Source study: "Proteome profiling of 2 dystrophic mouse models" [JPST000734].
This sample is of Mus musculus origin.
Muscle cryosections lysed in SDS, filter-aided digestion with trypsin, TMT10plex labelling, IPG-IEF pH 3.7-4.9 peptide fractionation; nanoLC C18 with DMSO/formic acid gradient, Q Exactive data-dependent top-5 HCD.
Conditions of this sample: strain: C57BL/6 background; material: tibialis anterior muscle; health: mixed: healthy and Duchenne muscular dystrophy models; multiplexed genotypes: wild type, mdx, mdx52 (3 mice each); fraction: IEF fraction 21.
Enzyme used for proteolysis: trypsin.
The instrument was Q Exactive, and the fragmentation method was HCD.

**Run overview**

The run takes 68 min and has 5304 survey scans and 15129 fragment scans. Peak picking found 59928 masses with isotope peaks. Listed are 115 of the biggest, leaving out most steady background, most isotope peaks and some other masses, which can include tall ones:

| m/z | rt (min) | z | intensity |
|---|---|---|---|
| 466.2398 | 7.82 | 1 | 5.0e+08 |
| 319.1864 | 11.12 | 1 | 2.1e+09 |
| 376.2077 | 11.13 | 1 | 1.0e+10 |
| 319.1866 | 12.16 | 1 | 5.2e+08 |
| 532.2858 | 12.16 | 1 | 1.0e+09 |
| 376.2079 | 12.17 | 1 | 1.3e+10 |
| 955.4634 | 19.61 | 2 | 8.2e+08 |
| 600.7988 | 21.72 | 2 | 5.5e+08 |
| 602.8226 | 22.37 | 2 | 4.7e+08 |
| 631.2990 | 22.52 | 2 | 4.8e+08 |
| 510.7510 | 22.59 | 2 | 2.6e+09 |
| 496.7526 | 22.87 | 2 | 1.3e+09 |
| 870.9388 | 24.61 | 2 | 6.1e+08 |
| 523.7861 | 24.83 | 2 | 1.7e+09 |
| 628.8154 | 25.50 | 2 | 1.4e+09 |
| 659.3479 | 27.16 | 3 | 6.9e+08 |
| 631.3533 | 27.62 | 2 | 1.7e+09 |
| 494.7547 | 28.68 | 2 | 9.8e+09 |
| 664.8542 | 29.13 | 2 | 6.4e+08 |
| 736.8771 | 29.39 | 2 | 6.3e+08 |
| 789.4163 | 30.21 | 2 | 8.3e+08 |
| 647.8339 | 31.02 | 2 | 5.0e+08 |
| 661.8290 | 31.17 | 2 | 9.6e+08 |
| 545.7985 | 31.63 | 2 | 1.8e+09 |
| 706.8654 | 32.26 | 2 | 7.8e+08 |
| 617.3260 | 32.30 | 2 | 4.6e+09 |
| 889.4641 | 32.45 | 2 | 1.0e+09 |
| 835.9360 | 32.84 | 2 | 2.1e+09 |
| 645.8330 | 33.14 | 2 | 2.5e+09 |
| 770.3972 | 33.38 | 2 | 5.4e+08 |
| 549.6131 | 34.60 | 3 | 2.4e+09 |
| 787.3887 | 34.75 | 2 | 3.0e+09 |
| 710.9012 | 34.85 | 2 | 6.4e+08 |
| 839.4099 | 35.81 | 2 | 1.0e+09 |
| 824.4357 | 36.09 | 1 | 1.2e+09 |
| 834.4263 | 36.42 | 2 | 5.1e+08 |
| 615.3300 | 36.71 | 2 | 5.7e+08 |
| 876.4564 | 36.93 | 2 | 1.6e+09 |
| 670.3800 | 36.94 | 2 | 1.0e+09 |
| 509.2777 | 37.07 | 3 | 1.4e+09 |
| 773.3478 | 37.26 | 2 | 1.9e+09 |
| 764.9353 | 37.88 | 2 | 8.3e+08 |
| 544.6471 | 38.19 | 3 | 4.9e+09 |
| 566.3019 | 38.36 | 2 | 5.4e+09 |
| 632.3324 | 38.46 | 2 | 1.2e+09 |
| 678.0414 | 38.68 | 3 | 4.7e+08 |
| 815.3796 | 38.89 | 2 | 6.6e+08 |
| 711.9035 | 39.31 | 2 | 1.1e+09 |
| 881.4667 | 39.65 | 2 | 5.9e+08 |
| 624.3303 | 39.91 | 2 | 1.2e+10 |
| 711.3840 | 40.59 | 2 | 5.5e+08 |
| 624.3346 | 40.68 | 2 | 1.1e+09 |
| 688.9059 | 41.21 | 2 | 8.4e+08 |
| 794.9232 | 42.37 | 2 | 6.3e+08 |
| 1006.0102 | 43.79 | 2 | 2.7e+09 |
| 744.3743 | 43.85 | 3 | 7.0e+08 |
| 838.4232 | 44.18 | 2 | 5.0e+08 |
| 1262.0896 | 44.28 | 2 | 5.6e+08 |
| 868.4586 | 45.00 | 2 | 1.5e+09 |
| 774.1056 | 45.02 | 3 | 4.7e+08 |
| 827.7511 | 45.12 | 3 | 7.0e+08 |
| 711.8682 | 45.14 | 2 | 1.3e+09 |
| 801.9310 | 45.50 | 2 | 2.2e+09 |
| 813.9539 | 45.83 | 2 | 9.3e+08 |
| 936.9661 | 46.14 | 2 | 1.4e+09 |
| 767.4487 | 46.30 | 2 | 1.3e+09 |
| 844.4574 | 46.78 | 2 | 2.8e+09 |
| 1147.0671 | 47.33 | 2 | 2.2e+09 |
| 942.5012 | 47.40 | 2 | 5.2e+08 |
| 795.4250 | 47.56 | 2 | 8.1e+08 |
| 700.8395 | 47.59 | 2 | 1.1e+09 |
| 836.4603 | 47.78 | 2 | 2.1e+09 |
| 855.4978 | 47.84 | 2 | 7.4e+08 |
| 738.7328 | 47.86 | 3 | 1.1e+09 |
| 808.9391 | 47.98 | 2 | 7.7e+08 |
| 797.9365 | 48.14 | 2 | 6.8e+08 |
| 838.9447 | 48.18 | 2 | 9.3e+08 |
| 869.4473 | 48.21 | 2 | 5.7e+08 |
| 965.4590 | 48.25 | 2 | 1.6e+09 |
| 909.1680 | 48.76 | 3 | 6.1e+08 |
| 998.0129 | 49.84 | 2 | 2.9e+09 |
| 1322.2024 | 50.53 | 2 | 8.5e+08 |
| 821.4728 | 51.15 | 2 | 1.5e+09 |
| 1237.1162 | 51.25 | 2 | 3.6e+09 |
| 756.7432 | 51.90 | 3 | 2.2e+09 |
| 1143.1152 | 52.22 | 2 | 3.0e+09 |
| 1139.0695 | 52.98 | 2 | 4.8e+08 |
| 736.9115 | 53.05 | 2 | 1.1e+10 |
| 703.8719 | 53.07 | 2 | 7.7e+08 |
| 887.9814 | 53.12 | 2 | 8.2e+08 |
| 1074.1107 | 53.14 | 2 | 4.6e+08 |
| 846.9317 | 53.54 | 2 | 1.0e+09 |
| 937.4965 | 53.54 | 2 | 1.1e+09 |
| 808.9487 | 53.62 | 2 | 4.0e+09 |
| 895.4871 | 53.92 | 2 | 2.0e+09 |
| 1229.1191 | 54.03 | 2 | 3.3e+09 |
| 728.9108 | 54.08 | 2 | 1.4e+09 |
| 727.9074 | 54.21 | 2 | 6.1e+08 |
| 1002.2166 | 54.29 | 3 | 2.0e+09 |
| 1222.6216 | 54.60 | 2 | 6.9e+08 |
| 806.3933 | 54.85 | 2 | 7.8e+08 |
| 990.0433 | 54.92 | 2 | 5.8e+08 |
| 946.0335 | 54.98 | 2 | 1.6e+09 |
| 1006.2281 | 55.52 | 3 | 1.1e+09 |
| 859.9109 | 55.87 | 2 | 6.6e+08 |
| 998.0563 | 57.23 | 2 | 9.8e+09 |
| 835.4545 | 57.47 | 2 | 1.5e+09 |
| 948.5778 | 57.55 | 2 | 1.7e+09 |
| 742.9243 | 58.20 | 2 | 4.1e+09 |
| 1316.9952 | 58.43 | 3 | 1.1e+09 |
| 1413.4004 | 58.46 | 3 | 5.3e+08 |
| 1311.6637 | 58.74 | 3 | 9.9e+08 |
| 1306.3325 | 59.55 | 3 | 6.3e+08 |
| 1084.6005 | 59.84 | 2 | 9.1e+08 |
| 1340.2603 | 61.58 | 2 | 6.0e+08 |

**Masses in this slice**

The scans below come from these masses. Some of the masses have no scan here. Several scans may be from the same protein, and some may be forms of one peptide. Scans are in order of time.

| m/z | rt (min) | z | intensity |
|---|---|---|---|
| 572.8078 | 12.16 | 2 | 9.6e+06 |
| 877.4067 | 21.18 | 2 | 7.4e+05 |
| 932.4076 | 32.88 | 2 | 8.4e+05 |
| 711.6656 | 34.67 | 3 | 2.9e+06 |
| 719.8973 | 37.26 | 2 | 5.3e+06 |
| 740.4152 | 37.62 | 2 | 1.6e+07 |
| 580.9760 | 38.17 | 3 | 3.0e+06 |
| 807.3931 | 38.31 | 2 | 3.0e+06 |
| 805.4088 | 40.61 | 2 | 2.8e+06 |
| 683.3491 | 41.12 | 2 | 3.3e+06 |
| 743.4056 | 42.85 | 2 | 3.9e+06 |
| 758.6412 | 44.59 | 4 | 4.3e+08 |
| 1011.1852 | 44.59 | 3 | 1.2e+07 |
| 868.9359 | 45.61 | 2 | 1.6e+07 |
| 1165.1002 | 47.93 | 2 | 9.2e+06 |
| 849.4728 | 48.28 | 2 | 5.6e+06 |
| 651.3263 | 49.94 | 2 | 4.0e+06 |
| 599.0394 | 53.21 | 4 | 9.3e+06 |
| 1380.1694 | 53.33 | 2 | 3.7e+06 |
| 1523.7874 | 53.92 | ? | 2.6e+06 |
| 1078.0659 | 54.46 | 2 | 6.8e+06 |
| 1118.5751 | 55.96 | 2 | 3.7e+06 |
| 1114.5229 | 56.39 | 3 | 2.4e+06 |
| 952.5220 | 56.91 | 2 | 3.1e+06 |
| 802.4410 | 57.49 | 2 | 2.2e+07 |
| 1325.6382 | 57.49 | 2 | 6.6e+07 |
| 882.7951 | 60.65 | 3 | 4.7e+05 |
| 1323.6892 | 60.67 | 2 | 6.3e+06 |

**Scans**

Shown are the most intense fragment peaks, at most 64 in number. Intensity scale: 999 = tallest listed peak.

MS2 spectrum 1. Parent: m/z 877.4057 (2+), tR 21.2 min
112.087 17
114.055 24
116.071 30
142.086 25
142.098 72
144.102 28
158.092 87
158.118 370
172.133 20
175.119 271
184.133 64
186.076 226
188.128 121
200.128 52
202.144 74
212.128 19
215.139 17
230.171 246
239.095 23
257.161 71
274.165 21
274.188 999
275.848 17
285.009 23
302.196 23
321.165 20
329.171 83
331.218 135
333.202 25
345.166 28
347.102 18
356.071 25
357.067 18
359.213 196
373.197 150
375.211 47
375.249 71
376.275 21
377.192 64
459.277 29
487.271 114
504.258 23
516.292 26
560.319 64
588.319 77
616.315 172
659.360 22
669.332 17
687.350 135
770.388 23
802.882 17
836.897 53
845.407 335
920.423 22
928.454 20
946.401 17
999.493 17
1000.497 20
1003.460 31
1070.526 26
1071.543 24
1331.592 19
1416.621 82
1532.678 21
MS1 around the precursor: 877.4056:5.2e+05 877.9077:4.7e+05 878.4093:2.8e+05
Best candidate: [TMT6plex]-EQEAM[Oxidation]GTAAC[Carbamidomethyl]ADVR (very high)
Fragment annotation: y2 at 274.188 | p-64^2 at 845.407 | y1 at 175.119 | whole tag at 230.171 | b1 at 359.213 | b3 at 616.315 | b4 at 687.350 | a1 at 331.218 | b2 at 487.271 | y1-17 at 158.092 | b12-64 at 1416.621 | a3 at 588.319 | y2-17 at 257.161 | y10-64 at 1003.460 | a2 at 459.277 | b9-64 at 1070.526 | b5-64 at 770.388 | y9 at 920.423 | a4 at 659.360 | b8-64 M+1 at 1000.497 | b7-64 at 928.454 | y13-64 at 1331.592 | int. C[Carbamidomethyl]AD at 347.102 | b8-64 at 999.493 | imm(R-17) at 112.087

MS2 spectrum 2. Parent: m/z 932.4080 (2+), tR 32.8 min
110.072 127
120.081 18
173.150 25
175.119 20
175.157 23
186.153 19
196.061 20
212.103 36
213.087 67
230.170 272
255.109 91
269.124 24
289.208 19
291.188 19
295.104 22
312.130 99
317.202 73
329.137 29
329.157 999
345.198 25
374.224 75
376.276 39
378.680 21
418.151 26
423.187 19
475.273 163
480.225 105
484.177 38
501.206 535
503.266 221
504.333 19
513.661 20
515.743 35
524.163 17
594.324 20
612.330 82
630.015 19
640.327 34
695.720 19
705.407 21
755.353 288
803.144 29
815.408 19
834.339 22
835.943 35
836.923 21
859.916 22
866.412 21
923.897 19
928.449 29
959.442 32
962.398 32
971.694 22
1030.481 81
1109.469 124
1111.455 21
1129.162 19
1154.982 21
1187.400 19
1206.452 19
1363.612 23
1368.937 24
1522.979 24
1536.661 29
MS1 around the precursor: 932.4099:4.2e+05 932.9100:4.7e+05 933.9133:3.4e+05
Best candidate: [TMT6plex]-SGEHDFGAAFDGDGD[Dehydrated]R (high)
Fragment annotation: y3 at 329.157 | y5 at 501.206 | b5 at 755.353 | whole tag at 230.170 | b3 at 503.266 | a3 at 475.273 | imm(H) at 110.072 | y11 at 1109.469 | y3-17 at 312.130 | y2-17 at 255.109 | a4 at 612.330 | b8 at 1030.481 | b2 at 374.224 | b1 at 317.202 | y5-17 at 484.177 | b8^2 at 515.743 | b4 at 640.327 | b7 at 959.442 | y10 at 962.398 | b11 at 1363.612 | y8 at 834.339 | y1 at 175.119 | p-17^2 at 923.897 | a1 at 289.208 | imm(F) at 120.081

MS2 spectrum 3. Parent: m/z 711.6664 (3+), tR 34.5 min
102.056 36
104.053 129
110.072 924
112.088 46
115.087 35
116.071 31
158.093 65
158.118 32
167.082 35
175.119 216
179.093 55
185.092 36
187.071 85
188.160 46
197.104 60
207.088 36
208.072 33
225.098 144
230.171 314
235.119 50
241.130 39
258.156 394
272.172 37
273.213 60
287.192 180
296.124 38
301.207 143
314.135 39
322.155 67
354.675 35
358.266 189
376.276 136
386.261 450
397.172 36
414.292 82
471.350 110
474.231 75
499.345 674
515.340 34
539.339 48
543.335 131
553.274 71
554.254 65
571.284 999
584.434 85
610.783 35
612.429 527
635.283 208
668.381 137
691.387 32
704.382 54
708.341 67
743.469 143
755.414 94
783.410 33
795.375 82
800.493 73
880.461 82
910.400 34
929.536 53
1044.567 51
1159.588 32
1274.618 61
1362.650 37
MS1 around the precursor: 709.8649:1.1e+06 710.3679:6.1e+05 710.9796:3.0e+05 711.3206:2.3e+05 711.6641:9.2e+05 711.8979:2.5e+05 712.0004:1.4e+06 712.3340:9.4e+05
Best candidate: [TMT6plex]-GVIIMGEDDDSHPSEM[Oxidation]R (very high)
Fragment annotation: y5-64 at 571.284 | imm(H) at 110.072 | b3 at 499.345 | b4 at 612.429 | b2 at 386.261 | y2-64 at 258.156 | whole tag at 230.171 | y1 at 175.119 | y5 at 635.283 | a2 at 358.266 | b1 at 287.192 | int. SH at 225.098 | b5 at 743.469 | imm(M) at 104.053 | a3 at 471.350 | a4 at 584.434 | int. GE at 187.071 | y7-64 at 795.375 | y4-64 at 474.231 | b6 at 800.493 | y6-64 at 708.341 | y2 at 322.155 | y1-17 at 158.093 | b10 at 1274.618 | int. SH-28 at 197.104 | b7 at 929.536 | b8 at 1044.567 | int. HP at 235.119 | imm(R-17) at 112.088 | int. PSE at 314.135 | int. PSE-18 at 296.124 | int. SH-18 at 207.088 | int. PS at 185.092 | imm(E) at 102.056 | int. PS-18 at 167.082 | y8-64 at 910.400 | b9 at 1159.588

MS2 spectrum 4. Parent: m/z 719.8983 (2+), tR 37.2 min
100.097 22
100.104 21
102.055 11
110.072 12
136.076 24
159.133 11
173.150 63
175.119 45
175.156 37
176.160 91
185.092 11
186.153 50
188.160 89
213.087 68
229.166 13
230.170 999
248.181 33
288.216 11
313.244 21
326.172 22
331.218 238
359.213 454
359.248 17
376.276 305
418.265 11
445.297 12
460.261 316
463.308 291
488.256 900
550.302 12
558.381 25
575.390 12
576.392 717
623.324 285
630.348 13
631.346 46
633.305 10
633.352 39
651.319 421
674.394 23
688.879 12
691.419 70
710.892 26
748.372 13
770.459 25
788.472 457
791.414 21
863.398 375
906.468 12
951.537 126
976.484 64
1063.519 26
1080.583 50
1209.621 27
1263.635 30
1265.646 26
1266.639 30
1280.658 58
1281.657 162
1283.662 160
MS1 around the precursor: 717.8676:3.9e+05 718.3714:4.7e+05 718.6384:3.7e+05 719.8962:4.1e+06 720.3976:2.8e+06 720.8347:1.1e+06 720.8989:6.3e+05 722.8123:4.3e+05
Best candidate: [TMT6plex]-EEYPDLSK[TMT6plex] (very high)
Fragment annotation: whole tag at 230.170 | b2 at 488.256 | y3 at 576.392 | y5 at 788.472 | b1 at 359.213 | b3 at 651.319 | b5 at 863.398 | a2 at 460.261 | y1 at 376.276 | y2 at 463.308 | a3 at 623.324 | a1 at 331.218 | y6 at 951.537 | y4 at 691.419 | int. PD at 213.087 | b6 at 976.484 | y7 at 1080.583 | b7 at 1063.519 | p-18^2 at 710.892 | y3-18 at 558.381 | y5-18 at 770.459 | imm(Y) at 136.076 | y4-17 at 674.394 | int. PDL at 326.172 | y1-17 at 359.248 | b4 at 748.372 | y2-18 at 445.297 | int. PD-28 at 185.092 | imm(E) at 102.055 | b3-18 at 633.305

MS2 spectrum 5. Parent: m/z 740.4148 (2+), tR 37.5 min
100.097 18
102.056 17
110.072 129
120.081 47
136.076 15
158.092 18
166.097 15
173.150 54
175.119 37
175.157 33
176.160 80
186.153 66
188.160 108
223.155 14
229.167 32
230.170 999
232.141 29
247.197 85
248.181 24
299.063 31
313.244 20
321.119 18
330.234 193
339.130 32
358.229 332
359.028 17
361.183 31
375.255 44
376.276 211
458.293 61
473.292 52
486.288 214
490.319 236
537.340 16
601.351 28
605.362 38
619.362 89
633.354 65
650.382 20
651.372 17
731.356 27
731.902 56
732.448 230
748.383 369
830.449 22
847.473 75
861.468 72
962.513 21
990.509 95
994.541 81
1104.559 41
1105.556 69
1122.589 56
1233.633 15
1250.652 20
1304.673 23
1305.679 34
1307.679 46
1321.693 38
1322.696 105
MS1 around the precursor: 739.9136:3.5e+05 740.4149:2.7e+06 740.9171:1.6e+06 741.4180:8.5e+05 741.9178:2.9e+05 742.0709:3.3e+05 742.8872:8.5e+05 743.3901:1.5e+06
Best candidate: [TMT6plex]-QQFDLENK[TMT6plex] (very high)
Fragment annotation: whole tag at 230.170 | b4 at 748.383 | b1 at 358.229 | y2 at 490.319 | y4 at 732.448 | b2 at 486.288 | y1 at 376.276 | a1 at 330.234 | b6 at 990.509 | y3 at 619.362 | y6 at 994.541 | y5 at 847.473 | b5 at 861.468 | b3 at 633.354 | a2 at 458.293 | p-17^2 at 731.902 | y2-17 at 473.292 | imm(F) at 120.081 | b7 at 1104.559 | a3 at 605.362 | y3-18 at 601.351 | b4-17 at 731.356 | y5-17 at 830.449 | a6 at 962.513 | imm(E) at 102.056

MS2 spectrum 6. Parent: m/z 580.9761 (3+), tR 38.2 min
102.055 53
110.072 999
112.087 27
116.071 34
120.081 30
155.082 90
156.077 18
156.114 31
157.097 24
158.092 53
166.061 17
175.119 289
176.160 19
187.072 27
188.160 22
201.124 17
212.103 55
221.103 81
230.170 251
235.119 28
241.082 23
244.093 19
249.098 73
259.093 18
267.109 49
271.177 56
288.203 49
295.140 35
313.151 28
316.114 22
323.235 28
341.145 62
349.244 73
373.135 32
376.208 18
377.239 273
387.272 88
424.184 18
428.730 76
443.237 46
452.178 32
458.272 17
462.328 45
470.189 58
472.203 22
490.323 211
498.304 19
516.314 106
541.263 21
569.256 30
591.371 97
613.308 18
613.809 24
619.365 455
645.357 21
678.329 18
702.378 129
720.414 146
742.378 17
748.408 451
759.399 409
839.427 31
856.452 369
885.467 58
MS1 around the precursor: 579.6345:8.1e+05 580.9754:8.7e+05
Best candidate: [TMT6plex]-FLEEHPGGEEVLR (very high)
Fragment annotation: imm(H) at 110.072 | b3 at 619.365 | b4 at 748.408 | y7 at 759.399 | y8 at 856.452 | y1 at 175.119 | b1 at 377.239 | whole tag at 230.170 | b2 at 490.323 | a4 at 720.414 | y6 at 702.378 | y4 at 516.314 | a3 at 591.371 | int. PG at 155.082 | y3 at 387.272 | y8^2 at 428.730 | a1 at 349.244 | int. EH-18 at 249.098 | int. PGGE at 341.145 | b5 at 885.467 | int. PGGEE at 470.189 | y2-17 at 271.177 | int. PGG at 212.103 | imm(E) at 102.055 | y1-17 at 158.092 | int. EH at 267.109 | y2 at 288.203 | b5^2 at 443.237 | a2 at 462.328 | int. GGEE at 373.135 | y8-17 at 839.427 | imm(F) at 120.081 | int. PGGEEV at 569.256 | int. HP at 235.119 | imm(R-17) at 112.087 | int. GE at 187.072 | b9^2 M+1 at 613.809 | int. EE-18 at 241.082 | int. GEE at 316.114 | y5 at 645.357 | int. GGE at 244.093 | y4-18 at 498.304 | b9^2 at 613.308 | int. EE at 259.093 | y7-17 at 742.378

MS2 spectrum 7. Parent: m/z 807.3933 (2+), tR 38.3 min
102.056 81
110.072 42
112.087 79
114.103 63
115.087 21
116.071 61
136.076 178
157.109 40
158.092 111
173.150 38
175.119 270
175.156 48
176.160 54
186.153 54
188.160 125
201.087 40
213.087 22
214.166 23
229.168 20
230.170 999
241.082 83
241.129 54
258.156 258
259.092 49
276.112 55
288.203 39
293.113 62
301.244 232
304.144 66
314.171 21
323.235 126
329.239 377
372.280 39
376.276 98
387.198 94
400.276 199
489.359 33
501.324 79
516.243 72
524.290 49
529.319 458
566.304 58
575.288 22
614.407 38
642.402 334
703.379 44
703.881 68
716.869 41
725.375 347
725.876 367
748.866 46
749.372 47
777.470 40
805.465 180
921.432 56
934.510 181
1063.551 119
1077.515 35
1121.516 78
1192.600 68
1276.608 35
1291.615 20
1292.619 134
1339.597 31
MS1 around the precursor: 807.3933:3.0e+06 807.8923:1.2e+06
Best candidate: no reliable match

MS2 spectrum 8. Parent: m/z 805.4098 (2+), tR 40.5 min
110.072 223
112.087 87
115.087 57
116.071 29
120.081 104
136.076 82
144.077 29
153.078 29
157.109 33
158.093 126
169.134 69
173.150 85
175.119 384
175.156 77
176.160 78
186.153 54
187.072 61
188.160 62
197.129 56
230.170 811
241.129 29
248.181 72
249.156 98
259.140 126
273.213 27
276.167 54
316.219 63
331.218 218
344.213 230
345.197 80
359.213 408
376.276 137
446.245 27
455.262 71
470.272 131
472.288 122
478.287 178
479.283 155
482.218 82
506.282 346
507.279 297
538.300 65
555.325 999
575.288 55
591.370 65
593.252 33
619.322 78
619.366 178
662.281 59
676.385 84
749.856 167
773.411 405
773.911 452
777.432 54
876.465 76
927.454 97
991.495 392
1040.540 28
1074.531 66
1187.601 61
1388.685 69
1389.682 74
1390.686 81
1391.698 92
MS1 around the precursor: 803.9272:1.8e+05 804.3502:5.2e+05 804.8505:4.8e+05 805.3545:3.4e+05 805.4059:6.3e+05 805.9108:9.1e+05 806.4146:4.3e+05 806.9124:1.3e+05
Best candidate: [TMT6plex]-EFLGEADM[Oxidation]PVTR (very high)
Fragment annotation: y5-64 at 555.325 | whole tag at 230.170 | p-64^2 M+1 at 773.911 | b1 at 359.213 | p-64^2 at 773.411 | b7 at 991.495 | y1 at 175.119 | b2 at 506.282 | a1 at 331.218 | a2 at 478.287 | b3 at 619.366 | y1-17 at 158.093 | y2-17 at 259.140 | y4 at 472.288 | imm(F) at 120.081 | y9-64 at 927.454 | imm(R-17) at 112.087 | b4 at 676.385 | y5 at 619.322 | b6 at 876.465 | y4-17 at 455.262 | b8-64 at 1074.531 | a3 at 591.370 | y11-64 at 1187.601 | y2 at 276.167 | y1-18 at 157.109 | y10-64 at 1040.540

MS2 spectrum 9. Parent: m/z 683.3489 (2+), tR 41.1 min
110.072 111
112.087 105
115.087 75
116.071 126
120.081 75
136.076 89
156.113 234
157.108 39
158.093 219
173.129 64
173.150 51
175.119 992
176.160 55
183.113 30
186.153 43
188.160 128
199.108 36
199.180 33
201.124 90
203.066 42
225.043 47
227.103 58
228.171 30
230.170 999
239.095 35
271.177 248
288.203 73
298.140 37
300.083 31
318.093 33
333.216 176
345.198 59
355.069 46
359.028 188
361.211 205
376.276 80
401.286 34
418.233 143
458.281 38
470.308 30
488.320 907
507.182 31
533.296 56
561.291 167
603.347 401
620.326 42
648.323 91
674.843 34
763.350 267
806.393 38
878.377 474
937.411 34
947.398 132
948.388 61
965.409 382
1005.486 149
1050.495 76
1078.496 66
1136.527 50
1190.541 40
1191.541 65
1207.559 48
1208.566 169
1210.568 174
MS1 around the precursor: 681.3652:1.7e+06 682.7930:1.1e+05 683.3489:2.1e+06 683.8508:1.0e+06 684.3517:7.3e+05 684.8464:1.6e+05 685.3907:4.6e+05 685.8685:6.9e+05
Best candidate: [TMT6plex]-MGE[Methyl]SDDSILR (high)
Fragment annotation: whole tag at 230.170 | y1 at 175.119 | y4 at 488.320 | b6 at 878.377 | y5 at 603.347 | b7 at 965.409 | b5 at 763.350 | y2-17 at 271.177 | y1-17 at 158.093 | b1 at 361.211 | a1 at 333.216 | b3 at 561.291 | y9 at 1005.486 | b2 at 418.233 | b7-18 at 947.398 | imm(R-17) at 112.087 | b4 at 648.323 | int. SI at 201.124 | a8 at 1050.495 | y2 at 288.203 | b8 at 1078.496 | int. SI-28 at 173.129 | a3 at 533.296 | a4 at 620.326 | int. SD at 203.066 | y1-18 at 157.108 | a7 at 937.411 | y3 at 401.286 | int. SDD at 318.093 | int. SDD-18 at 300.083 | y4-18 at 470.308 | int. SI-18 at 183.113

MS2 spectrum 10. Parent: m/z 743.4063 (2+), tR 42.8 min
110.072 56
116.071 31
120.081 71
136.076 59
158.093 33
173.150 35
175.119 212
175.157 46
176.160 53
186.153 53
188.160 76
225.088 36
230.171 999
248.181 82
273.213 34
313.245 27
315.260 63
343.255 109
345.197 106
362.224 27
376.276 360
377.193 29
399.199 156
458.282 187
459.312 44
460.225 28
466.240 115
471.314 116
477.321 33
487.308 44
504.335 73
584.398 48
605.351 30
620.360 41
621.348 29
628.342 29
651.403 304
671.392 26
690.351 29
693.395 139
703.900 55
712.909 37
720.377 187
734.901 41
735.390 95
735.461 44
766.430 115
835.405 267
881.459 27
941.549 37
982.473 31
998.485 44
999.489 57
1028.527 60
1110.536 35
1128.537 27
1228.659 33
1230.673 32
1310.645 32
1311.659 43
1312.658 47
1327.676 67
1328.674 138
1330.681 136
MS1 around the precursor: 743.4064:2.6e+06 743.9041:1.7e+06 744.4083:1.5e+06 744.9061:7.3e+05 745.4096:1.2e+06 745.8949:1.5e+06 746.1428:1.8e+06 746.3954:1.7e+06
Best candidate: [TMT6plex]-K[Succinyl]FDDFQK[TMT6plex] (high)
Fragment annotation: whole tag at 230.171 | y1 at 376.276 | y3 at 651.403 | b4 at 835.405 | b3 at 720.377 | b1 at 458.282 | y4 at 766.430 | y2 at 504.335 | imm(F) at 120.081 | y6 at 1028.527 | y2-17 at 487.308 | b6 at 1110.536 | b5 at 982.473 | b2 at 605.351 | y5 at 881.459

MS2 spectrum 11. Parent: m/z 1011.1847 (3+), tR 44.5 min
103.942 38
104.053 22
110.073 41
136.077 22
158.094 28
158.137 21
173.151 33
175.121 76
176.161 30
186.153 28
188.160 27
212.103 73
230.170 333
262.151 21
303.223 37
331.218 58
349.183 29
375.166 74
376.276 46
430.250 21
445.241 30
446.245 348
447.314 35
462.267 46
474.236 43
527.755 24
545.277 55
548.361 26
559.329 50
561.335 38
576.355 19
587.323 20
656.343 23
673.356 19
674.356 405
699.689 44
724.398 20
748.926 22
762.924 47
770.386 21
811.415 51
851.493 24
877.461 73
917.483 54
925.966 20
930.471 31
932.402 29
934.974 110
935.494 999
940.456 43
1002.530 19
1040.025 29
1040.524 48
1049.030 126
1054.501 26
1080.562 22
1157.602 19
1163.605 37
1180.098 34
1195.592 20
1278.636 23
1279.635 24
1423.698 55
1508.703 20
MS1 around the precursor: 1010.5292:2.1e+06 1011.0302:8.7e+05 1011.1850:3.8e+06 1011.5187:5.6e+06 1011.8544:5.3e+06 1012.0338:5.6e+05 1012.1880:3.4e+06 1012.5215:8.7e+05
Best candidate: [TMT6plex]-TDLN[Deamidated]HENLK[TMT6plex]GGDDLDPNYVLSSR (very high)
Fragment annotation: y8 at 935.494 | b4 at 674.356 | b2 at 446.245 | whole tag at 230.170 | b15^2 at 1049.030 | b13^2 at 934.974 | y1 at 175.121 | int. PNY at 375.166 | b12^2 at 877.461 | int. PN at 212.103 | b1 at 331.218 | y8-18 at 917.483 | b5 at 811.415 | b3 at 559.329 | b15-17^2 at 1040.524 | b9^2 at 762.924 | y4 at 462.267 | int. PNYV at 474.236 | b6 at 940.456 | imm(H) at 110.073 | y5 at 561.335 | y10 at 1163.605 | a1 at 303.223 | y4-17 at 445.241 | y3 at 349.183 | b15-18^2 at 1040.025 | y1-17 at 158.094 | b7 at 1054.501 | b7^2 at 527.755 | y11 M+1 at 1279.635 | b4-18 at 656.343 | y11 at 1278.636 | imm(Y) at 136.077 | y2 at 262.151 | b13-18^2 at 925.966 | y6 at 724.398 | int. PNYVL at 587.323

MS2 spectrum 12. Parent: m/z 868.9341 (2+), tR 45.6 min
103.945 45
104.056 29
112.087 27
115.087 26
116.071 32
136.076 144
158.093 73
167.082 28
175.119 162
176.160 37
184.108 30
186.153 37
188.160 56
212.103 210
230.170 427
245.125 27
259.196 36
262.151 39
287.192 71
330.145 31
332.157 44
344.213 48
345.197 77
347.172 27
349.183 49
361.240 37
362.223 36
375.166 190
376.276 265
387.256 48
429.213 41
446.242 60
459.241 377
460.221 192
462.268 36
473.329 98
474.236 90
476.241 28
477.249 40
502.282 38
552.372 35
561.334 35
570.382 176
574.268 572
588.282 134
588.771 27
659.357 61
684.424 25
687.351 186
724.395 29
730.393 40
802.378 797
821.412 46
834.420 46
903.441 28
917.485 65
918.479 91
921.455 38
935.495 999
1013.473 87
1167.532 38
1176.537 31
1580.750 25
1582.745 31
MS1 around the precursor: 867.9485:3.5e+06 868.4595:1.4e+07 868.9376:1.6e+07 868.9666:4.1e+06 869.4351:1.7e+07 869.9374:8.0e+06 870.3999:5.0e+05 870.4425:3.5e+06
Against scan 11, this peptide measures about 1294.68 Da lighter. The peaks in common include that scan's y1, y2, y3, y4, y5, y6 and y8.
Best candidate: [TMT6plex]-GGDDLDPNYVLSSR (very high)
Fragment annotation: y8 at 935.495 | b6 at 802.378 | b4 at 574.268 | whole tag at 230.170 | b3 at 459.241 | int. PN at 212.103 | int. PNY at 375.166 | b5 at 687.351 | y1 at 175.119 | imm(Y) at 136.076 | int. PNYV at 474.236 | b8 at 1013.473 | y1-17 at 158.093 | b1 at 287.192 | y8-18 at 917.485 | a5 at 659.357 | y3 at 349.183 | b2 at 344.213 | y7-17 at 821.412 | y3-17 at 332.157 | y2 at 262.151 | a1 at 259.196 | y4 at 462.268 | y5 at 561.334 | b9 at 1176.537 | int. PN-28 at 184.108 | y6 at 724.395 | y2-17 at 245.125 | imm(R-17) at 112.087
Probably mixed in: [TMT6plex]-DDQVFSMNPPK[TMT6plex], charge 2, m/z 868.46; its peaks: y1 at 376.276 | b2 at 460.221 | y2 at 473.329 | y3 at 570.382 | b3 at 588.282 | y4 at 684.424 | b5 at 834.420 | b6 at 921.455

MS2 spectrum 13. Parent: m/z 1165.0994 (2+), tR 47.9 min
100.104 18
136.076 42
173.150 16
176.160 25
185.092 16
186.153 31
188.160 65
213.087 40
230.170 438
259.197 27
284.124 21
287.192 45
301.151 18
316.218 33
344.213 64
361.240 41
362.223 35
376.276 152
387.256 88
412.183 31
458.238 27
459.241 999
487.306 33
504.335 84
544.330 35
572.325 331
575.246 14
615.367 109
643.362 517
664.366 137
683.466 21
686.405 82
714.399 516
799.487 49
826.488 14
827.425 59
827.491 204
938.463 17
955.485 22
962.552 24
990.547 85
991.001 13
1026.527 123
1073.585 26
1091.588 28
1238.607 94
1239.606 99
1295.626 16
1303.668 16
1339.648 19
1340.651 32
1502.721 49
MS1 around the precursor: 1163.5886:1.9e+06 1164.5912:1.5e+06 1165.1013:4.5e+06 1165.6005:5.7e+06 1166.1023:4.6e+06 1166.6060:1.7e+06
Best candidate: [TMT6plex]-GGDLAAIYTPDAQYC[Carbamidomethyl]QK[TMT6plex] (very high)
Fragment annotation: b3 at 459.241 | b5 at 643.362 | b6 at 714.399 | whole tag at 230.170 | b4 at 572.325 | b7 at 827.491 | y1 at 376.276 | y3 at 664.366 | y6 at 1026.527 | a5 at 615.367 | y8 M+1 at 1239.606 | y8 at 1238.607 | b8 at 990.547 | y2 at 504.335 | a6 at 686.405 | b2 at 344.213 | y4 at 827.425 | a7 at 799.487 | y10 at 1502.721 | b1 at 287.192 | imm(Y) at 136.076 | int. PD at 213.087 | a4 at 544.330 | a2 at 316.218 | y2-17 at 487.306 | int. PDAQ at 412.183 | b9 at 1091.588 | a1 at 259.197 | b9-18 at 1073.585 | a8 at 962.552 | y5 at 955.485 | int. PDA at 284.124 | y9 at 1339.648 | y5-17 at 938.463 | int. PD-28 at 185.092 | b11 at 1303.668 | int. PDAQY at 575.246

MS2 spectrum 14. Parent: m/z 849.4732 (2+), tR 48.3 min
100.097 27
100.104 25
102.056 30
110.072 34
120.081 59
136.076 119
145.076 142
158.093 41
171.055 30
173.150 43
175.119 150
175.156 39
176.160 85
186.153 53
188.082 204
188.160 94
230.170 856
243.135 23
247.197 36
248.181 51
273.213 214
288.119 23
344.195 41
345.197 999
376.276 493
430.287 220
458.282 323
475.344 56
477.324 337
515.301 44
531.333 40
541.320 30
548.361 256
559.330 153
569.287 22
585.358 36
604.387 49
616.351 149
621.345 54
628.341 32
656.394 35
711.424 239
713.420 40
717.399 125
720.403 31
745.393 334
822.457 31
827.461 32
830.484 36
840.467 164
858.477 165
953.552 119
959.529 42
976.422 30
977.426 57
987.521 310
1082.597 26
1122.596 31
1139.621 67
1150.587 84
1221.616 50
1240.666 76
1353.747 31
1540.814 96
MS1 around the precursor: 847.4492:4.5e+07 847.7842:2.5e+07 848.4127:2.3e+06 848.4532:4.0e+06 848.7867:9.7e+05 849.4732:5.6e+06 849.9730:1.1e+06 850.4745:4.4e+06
Best candidate: [TMT6plex]-DITGELEYATK[TMT6plex] (very high)
Fragment annotation: b1 at 345.197 | whole tag at 230.170 | y1 at 376.276 | y2 at 477.324 | b5 at 745.393 | b2 at 458.282 | b7 at 987.521 | y3 at 548.361 | y4 at 711.424 | a2 at 430.287 | b6 at 858.477 | y5 at 840.467 | b3 at 559.330 | b4 at 616.351 | a5 at 717.399 | y6 at 953.552 | imm(Y) at 136.076 | b8 at 1150.587 | y9 at 1240.666 | y8 at 1139.621 | b9 at 1221.616 | a7 at 959.529 | a3 at 531.333 | a6 at 830.484 | y10 at 1353.747 | y8-17 at 1122.596 | y5-18 at 822.457 | b3-18 at 541.320 | imm(E) at 102.056 | y7 at 1082.597 | int. EL at 243.135 | int. TGE at 288.119

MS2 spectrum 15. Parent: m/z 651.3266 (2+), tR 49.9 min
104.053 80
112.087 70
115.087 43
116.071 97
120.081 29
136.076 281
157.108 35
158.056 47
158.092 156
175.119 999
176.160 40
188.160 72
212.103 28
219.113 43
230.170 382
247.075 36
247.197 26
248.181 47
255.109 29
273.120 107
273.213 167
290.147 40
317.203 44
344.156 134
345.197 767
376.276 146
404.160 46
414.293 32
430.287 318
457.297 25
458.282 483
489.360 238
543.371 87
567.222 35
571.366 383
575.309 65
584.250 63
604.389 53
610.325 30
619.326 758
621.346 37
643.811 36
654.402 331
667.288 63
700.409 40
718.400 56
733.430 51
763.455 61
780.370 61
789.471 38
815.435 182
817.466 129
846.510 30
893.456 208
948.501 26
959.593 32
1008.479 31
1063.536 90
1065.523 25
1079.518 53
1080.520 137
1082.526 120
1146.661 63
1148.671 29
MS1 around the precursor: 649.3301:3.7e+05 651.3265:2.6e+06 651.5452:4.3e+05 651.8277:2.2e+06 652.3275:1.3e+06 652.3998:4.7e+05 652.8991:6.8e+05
Best candidate: [TMT6plex]-DILM[Oxidation]YMDR (very high)
Fragment annotation: y1 at 175.119 | b1 at 345.197 | p-64^2 at 619.326 | b2 at 458.282 | b3 at 571.366 | whole tag at 230.170 | b4-64 at 654.402 | a2 at 430.287 | imm(Y) at 136.076 | y7-64 at 893.456 | y1-17 at 158.092 | b5-64 at 817.466 | y2-17 at 273.120 | b7-64 at 1063.536 | a3 at 543.371 | imm(M) at 104.053 | imm(R-17) at 112.087 | y4 at 584.250 | y5-64 at 667.288 | y6-64 at 780.370 | b4 at 718.400 | y3-17 at 404.160 | a1 at 317.203 | y2 at 290.147 | int. MD at 247.075 | y4-17 at 567.222 | y1-18 at 157.108 | b6-64 at 948.501

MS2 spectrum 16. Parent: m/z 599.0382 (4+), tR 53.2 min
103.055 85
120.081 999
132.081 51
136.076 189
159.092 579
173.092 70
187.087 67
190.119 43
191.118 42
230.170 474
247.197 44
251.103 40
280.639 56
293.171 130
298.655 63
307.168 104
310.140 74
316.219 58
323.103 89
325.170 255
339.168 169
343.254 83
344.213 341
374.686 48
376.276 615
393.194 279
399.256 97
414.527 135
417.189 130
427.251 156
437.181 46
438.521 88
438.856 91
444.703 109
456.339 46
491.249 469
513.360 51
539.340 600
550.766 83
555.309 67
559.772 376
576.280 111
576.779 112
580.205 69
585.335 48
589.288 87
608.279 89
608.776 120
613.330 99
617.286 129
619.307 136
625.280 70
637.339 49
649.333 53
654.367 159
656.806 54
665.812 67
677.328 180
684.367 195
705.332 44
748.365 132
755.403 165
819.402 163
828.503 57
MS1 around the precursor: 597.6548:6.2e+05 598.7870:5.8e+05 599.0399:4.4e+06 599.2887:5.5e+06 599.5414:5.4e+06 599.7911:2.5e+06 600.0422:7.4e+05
Best candidate: [TMT6plex]-NM[Oxidation]WAAFPPDVGGNVDYK[TMT6plex] with a calcium ion in place of two protons (+37.947 Da) (unlocalised) (high)
Fragment annotation: imm(F) at 120.081 | y1 at 376.276 | y2 at 539.340 | imm(W) at 159.092 | whole tag at 230.170 | b2 at 491.249 | y8^2 at 559.772 | b1 at 344.213 | b4-64 at 684.367 | imm(Y) at 136.076 | b3 at 677.328 | b5-64 at 755.403 | b5 at 819.402 | b2-64 at 427.251 | b4 at 748.365 | y9^2 at 617.286 | y9-17^2 at 608.776 | y5-17^2 at 444.703 | b3-64 at 613.330 | y9-18^2 at 608.279 | y8-18^2 at 550.766 | int. PPD at 310.140 | y10^2 at 665.812 | a1 at 316.219 | y10-18^2 at 656.806 | a3 at 649.333 | y11-18^2 at 705.332

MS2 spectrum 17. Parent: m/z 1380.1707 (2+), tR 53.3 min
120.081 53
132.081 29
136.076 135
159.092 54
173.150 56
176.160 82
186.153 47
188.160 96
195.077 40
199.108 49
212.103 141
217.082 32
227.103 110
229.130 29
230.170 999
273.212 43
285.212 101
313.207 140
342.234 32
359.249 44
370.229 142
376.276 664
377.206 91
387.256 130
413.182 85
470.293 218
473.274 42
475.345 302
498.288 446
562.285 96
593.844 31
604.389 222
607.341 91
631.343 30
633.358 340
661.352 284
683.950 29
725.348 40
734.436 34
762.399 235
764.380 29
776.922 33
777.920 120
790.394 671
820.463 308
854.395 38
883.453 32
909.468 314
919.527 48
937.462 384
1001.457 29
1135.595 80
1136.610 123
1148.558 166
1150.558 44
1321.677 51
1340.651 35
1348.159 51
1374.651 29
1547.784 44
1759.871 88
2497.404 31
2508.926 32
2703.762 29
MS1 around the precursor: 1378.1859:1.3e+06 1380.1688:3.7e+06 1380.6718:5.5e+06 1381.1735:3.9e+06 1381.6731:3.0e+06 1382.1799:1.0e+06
Best candidate: [TMT6plex]-M[Oxidation]GQYEFPNPEWSEVSEEVK[TMT6plex] (very high)
Fragment annotation: whole tag at 230.170 | b5-64 at 790.394 | y1 at 376.276 | b3-64 at 498.288 | b6-64 at 937.462 | y5 at 820.463 | y2 at 475.345 | y9^2 at 661.352 | y3 at 604.389 | b8-64 at 1148.558 | b2-64 at 370.229 | imm(Y) at 136.076 | b3 at 562.285 | b1 at 377.206 | int. PEW at 413.182 | y8 at 1135.595 | imm(W) at 159.092 | imm(F) at 120.081 | y9 at 1321.677 | y6 at 919.527 | y11 at 1547.784 | y1-17 at 359.249 | b4 at 725.348 | b5 at 854.395 | b6 at 1001.457 | b10-64 at 1374.651

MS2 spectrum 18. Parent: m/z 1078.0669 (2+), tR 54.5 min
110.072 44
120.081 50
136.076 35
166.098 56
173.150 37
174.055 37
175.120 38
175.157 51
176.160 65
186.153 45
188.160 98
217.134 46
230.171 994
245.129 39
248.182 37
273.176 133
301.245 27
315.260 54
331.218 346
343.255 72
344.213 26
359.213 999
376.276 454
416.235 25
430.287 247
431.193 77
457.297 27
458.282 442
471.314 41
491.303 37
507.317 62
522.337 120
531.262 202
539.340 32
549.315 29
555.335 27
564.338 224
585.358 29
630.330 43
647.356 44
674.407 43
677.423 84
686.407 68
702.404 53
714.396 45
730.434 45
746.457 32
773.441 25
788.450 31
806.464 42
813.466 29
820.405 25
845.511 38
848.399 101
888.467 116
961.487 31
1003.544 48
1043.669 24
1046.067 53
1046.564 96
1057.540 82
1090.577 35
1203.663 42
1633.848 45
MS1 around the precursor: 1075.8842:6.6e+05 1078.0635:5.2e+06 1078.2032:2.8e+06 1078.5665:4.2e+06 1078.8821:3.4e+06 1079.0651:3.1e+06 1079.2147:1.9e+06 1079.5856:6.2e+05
Best candidate: [TMT6plex]-EVPFADLSNM[Oxidation]EIGMK[TMT6plex] (very high)
Fragment annotation: b1 at 359.213 | whole tag at 230.171 | y1 at 376.276 | b2 at 458.282 | a1 at 331.218 | a2 at 430.287 | y3 at 564.338 | b6 at 888.467 | p-64^2 M+1 at 1046.564 | y4 at 677.423 | int. PFAD at 431.193 | y2 at 507.317 | b4 at 702.404 | p-64^2 at 1046.067 | imm(F) at 120.081 | y7-64 at 1003.544 | int. PF-28 at 217.134 | y13-64 at 1633.848 | a4 at 674.407 | y9-64 at 1203.663 | y5 at 806.464 | int. PF at 245.129 | y8-64 at 1090.577 | y5-18 at 788.450 | b3 at 555.335 | b5 at 773.441

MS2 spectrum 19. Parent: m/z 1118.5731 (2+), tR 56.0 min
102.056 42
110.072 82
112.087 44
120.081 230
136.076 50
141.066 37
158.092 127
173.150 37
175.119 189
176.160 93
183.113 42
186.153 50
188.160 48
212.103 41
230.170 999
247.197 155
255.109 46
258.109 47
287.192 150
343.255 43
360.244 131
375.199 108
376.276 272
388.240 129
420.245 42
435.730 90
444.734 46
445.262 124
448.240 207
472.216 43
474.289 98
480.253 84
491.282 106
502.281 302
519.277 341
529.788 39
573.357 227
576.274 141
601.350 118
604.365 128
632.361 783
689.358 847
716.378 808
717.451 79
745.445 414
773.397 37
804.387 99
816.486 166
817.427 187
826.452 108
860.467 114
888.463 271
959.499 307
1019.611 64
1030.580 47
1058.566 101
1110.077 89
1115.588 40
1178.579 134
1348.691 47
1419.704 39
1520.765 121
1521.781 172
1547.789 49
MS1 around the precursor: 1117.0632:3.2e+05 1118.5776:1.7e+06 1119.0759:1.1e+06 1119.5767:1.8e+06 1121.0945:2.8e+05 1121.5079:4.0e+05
Best candidate: unassigned

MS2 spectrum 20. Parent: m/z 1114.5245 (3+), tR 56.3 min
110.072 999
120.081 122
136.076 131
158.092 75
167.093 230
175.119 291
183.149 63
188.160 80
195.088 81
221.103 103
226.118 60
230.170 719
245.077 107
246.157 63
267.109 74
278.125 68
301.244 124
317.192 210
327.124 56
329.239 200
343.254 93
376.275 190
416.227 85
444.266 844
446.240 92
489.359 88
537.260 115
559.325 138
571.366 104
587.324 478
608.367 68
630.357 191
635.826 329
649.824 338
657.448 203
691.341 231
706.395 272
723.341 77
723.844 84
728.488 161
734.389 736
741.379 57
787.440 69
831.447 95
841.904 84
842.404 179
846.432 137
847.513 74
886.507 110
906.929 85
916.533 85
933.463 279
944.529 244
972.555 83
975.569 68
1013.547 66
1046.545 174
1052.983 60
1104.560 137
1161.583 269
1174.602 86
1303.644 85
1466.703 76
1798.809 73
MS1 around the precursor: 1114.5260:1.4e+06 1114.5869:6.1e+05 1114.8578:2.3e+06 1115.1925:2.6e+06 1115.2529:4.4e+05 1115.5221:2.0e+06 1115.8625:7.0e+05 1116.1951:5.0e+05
Best candidate: [TMT6plex]-VDE[Methyl]FPLC[Carbamidomethyl]GHM[Oxidation]VSDEYEQLSSEALEAAR (high)
Fragment annotation: imm(H) at 110.072 | b2 at 444.266 | b4 at 734.389 | whole tag at 230.170 | b3 at 587.324 | b9^2 at 649.824 | y1 at 175.119 | y9 at 933.463 | a4 at 706.395 | b8 at 1161.583 | b6 at 944.529 | int. GH-28 at 167.093 | y3 at 317.192 | b1 at 329.239 | y6 at 630.357 | y10 at 1046.545 | y5 at 559.325 | b7 at 1104.560 | y8 at 846.432 | imm(Y) at 136.076 | a1 at 301.244 | imm(F) at 120.081 | int. DE at 245.077 | b5 at 831.447 | y4 at 446.240 | y11 at 1174.602 | a6 at 916.533 | y12 at 1303.644 | b10^2 M+1 at 723.844 | int. GH at 195.088 | b10^2 at 723.341 | y13 at 1466.703 | y1-17 at 158.092 | y2 at 246.157

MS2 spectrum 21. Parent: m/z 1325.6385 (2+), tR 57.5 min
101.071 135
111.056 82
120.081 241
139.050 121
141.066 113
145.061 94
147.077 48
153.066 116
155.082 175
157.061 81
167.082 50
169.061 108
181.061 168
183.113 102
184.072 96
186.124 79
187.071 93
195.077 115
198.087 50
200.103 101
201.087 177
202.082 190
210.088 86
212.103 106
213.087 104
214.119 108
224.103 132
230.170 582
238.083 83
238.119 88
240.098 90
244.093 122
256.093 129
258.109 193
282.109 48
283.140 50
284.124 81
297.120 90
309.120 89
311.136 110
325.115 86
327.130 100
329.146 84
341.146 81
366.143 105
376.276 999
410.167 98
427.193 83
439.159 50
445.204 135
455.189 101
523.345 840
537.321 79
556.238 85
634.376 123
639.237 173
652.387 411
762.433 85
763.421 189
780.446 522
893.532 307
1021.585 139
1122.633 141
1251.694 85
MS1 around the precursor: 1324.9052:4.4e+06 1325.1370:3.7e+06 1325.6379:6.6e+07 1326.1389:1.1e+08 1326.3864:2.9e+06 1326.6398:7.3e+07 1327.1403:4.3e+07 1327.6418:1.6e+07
Best candidate: AGAEGSSNVFSMFDQTQIQEFK[TMT6plex] (high)
Fragment annotation: y1 at 376.276 | y2 at 523.345 | whole tag at 230.170 | y4 at 780.446 | y3 at 652.387 | y5 at 893.532 | imm(F) at 120.081 | int. QE at 258.109 | int. SN at 202.082 | y4-17 at 763.421 | int. AE at 201.087 | y7 at 1122.633 | y6 at 1021.585 | a2 at 101.071 | y3-18 at 634.376 | int. DQ at 244.093 | b4-18 at 311.136 | int. NV at 214.119 | int. EG-18 at 169.061 | b6-18 at 455.189 | b3 at 200.103 | int. SN-18 at 184.072 | int. GS at 145.061 | int. EG at 187.071 | int. QE-18 at 240.098 | y4-18 at 762.433 | b4 at 329.146 | b2-18 at 111.056 | int. NV-28 at 186.124

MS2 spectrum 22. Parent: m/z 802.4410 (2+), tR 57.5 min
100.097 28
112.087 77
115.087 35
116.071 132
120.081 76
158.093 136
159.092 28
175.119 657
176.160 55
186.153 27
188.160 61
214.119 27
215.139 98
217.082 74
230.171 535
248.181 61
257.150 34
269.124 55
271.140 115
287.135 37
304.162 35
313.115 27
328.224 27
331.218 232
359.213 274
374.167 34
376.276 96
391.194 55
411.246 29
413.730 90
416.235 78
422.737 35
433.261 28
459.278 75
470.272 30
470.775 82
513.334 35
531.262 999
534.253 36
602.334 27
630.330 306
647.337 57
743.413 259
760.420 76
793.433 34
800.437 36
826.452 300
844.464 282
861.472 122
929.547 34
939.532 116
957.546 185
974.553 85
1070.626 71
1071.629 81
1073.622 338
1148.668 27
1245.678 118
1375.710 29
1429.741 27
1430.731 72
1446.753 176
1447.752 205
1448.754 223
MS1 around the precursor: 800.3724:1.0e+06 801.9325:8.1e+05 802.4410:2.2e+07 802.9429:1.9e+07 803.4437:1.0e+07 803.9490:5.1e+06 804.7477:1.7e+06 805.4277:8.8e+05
Best candidate: [TMT6plex]-EGDVLTLLE[Methyl]SER (high)
Fragment annotation: b3 at 531.262 | y1 at 175.119 | whole tag at 230.171 | y9 at 1073.622 | b4 at 630.330 | b6-18 at 826.452 | b6 at 844.464 | b1 at 359.213 | b5 at 743.413 | a1 at 331.218 | b7 at 957.546 | y1-17 at 158.093 | y7 at 861.472 | y11 at 1245.678 | b7-18 at 939.532 | int. LT at 215.139 | y8 at 974.553 | b8 M+1 at 1071.629 | b2 at 416.235 | imm(R-17) at 112.087 | y6 at 760.420 | int. SE at 217.082 | b8 at 1070.626 | y5 at 647.337 | y3 at 391.194 | y2-17 at 287.135 | y4 at 534.253 | y2 at 304.162 | y3-17 at 374.167 | int. LE[Methyl] at 257.150 | a7 at 929.547 | p-18^2 at 793.433 | a4 at 602.334 | int. LTL at 328.224

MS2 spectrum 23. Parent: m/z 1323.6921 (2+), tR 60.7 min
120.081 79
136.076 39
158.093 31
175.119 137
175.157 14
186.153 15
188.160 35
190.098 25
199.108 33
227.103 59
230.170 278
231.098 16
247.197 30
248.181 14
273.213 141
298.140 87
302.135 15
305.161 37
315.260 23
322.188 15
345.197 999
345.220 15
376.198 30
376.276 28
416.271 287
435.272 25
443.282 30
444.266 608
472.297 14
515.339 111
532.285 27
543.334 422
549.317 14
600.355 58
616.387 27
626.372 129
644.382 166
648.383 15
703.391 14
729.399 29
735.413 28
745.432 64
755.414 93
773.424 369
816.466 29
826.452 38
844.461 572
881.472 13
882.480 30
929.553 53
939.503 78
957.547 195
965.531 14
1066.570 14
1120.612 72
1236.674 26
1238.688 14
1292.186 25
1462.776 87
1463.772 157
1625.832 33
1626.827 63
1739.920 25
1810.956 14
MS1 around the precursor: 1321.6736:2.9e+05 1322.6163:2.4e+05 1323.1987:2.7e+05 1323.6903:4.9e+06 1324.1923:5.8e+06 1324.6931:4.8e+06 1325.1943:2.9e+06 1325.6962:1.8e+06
Best candidate: [TMT6plex]-DVVTEAIYPEAVTM[Oxidation]FSVNLFR (very high)
Fragment annotation: b1 at 345.197 | b2 at 444.266 | b6 at 844.461 | b3 at 543.334 | b5 at 773.424 | a2 at 416.271 | whole tag at 230.170 | b7 at 957.547 | b4 at 644.382 | y1 at 175.119 | b4-18 at 626.372 | a3 at 515.339 | b5-18 at 755.414 | y13-64 at 1462.776 | int. PEA at 298.140 | imm(F) at 120.081 | b8 at 1120.612 | a5 at 745.432 | y14-64 M+1 at 1626.827 | int. PE at 227.103 | a7 at 929.553 | imm(Y) at 136.076 | b6-18 at 826.452 | y2-17 at 305.161 | int. PE-28 at 199.108 | y14-64 at 1625.832 | y1-17 at 158.093 | y7 at 882.480 | a6 at 816.466 | y6 at 735.413 | a4 at 616.387 | y4-17 at 532.285 | y11-64 at 1236.674 | y3 at 435.272 | int. TE at 231.098 | int. TEA at 302.135 | y2 at 322.188 | y5 at 648.383 | y4 at 549.317 | y9-64 at 1066.570

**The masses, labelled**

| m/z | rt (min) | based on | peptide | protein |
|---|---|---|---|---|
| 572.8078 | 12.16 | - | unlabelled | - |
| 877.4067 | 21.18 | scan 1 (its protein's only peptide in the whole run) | [TMT6plex]-EQEAM[Oxidation]GTAAC[Carbamidomethyl]ADVR | Vps52 (rests on one peptide) |
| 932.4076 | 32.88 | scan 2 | [TMT6plex]-SGEHDFGAAFDGDGD[Dehydrated]R | Pgm1 |
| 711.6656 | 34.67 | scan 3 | [TMT6plex]-GVIIMGEDDDSHPSEM[Oxidation]R | Pithd1 |
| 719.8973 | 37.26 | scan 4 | [TMT6plex]-EEYPDLSK[TMT6plex] | Ckm |
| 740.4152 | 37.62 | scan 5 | [TMT6plex]-QQFDLENK[TMT6plex] | Pgm1 |
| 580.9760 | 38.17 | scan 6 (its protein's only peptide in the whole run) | [TMT6plex]-FLEEHPGGEEVLR | Cyb5a (rests on one peptide) |
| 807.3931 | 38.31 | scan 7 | unlabelled | - |
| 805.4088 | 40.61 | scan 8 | [TMT6plex]-EFLGEADM[Oxidation]PVTR | Cacna1s |
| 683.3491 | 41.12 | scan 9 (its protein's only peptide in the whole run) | [TMT6plex]-MGE[Methyl]SDDSILR | Rps21 (rests on one peptide) |
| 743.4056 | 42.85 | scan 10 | [TMT6plex]-K[Succinyl]FDDFQK[TMT6plex] | Sptan1 |
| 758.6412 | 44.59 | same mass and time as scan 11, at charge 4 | [TMT6plex]-TDLN[Deamidated]HENLK[TMT6plex]GGDDLDPNYVLSSR | Ckm |
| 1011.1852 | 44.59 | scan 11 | [TMT6plex]-TDLN[Deamidated]HENLK[TMT6plex]GGDDLDPNYVLSSR | Ckm |
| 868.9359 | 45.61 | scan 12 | [TMT6plex]-GGDDLDPNYVLSSR | Ckm (or a close relative) |
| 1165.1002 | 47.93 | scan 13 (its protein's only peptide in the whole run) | [TMT6plex]-GGDLAAIYTPDAQYC[Carbamidomethyl]QK[TMT6plex] | Klkb1 (rests on one peptide) |
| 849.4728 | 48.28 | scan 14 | [TMT6plex]-DITGELEYATK[TMT6plex] | Pithd1 |
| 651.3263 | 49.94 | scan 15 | [TMT6plex]-DILM[Oxidation]YMDR | Cul3 |
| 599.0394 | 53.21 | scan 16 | [TMT6plex]-NM[Oxidation]WAAFPPDVGGNVDYK[TMT6plex] with a calcium ion in place of two protons (+37.947 Da); the site is not settled | Myl11 |
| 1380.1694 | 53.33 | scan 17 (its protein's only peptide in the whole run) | [TMT6plex]-M[Oxidation]GQYEFPNPEWSEVSEEVK[TMT6plex] | Mapkapk2 (rests on one peptide) |
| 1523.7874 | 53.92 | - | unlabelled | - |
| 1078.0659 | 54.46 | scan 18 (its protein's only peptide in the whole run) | [TMT6plex]-EVPFADLSNM[Oxidation]EIGMK[TMT6plex] | Ilk (rests on one peptide) |
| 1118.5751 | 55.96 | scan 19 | unlabelled | - |
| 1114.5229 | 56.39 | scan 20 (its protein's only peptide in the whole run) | [TMT6plex]-VDE[Methyl]FPLC[Carbamidomethyl]GHM[Oxidation]VSDEYEQLSSEALEAAR | Rpl10 (or a close relative) (rests on one peptide) |
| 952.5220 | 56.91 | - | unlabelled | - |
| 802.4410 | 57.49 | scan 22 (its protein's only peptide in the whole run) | [TMT6plex]-EGDVLTLLE[Methyl]SER | Rps28 (rests on one peptide) |
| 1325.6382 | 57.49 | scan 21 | AGAEGSSNVFSMFDQTQIQEFK[TMT6plex] | Myl11 |
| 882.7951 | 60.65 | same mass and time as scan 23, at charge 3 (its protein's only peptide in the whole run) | [TMT6plex]-DVVTEAIYPEAVTM[Oxidation]FSVNLFR | Ppp2r5d (rests on one peptide) |
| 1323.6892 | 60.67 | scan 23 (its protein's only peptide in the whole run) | [TMT6plex]-DVVTEAIYPEAVTM[Oxidation]FSVNLFR | Ppp2r5d (rests on one peptide) |

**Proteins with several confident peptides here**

- Scans 2 and 5: 2 peptides of Phosphoglucomutase-1 (Pgm1, Q9D0F9). These scans cover residues 173-180 and 278-293 of its 562 residues.
- Scans 3 and 14: 2 peptides of PITH domain-containing protein 1 (Pithd1, Q8BWR2). These scans cover residues 90-106 and 132-142 of its 211 residues.
- Scans 4, 11 and 12: 3 peptides of Creatine kinase M-type (Ckm, P07310). These scans cover residues 18-25 and 108-130 of its 381 residues. 1 of the peptides could also come from a close relative.
- Scans 16 and 21: 2 peptides of Myosin regulatory light chain 11 (Myl11, P97457). These scans cover residues 10-31 and 138-154 of its 169 residues.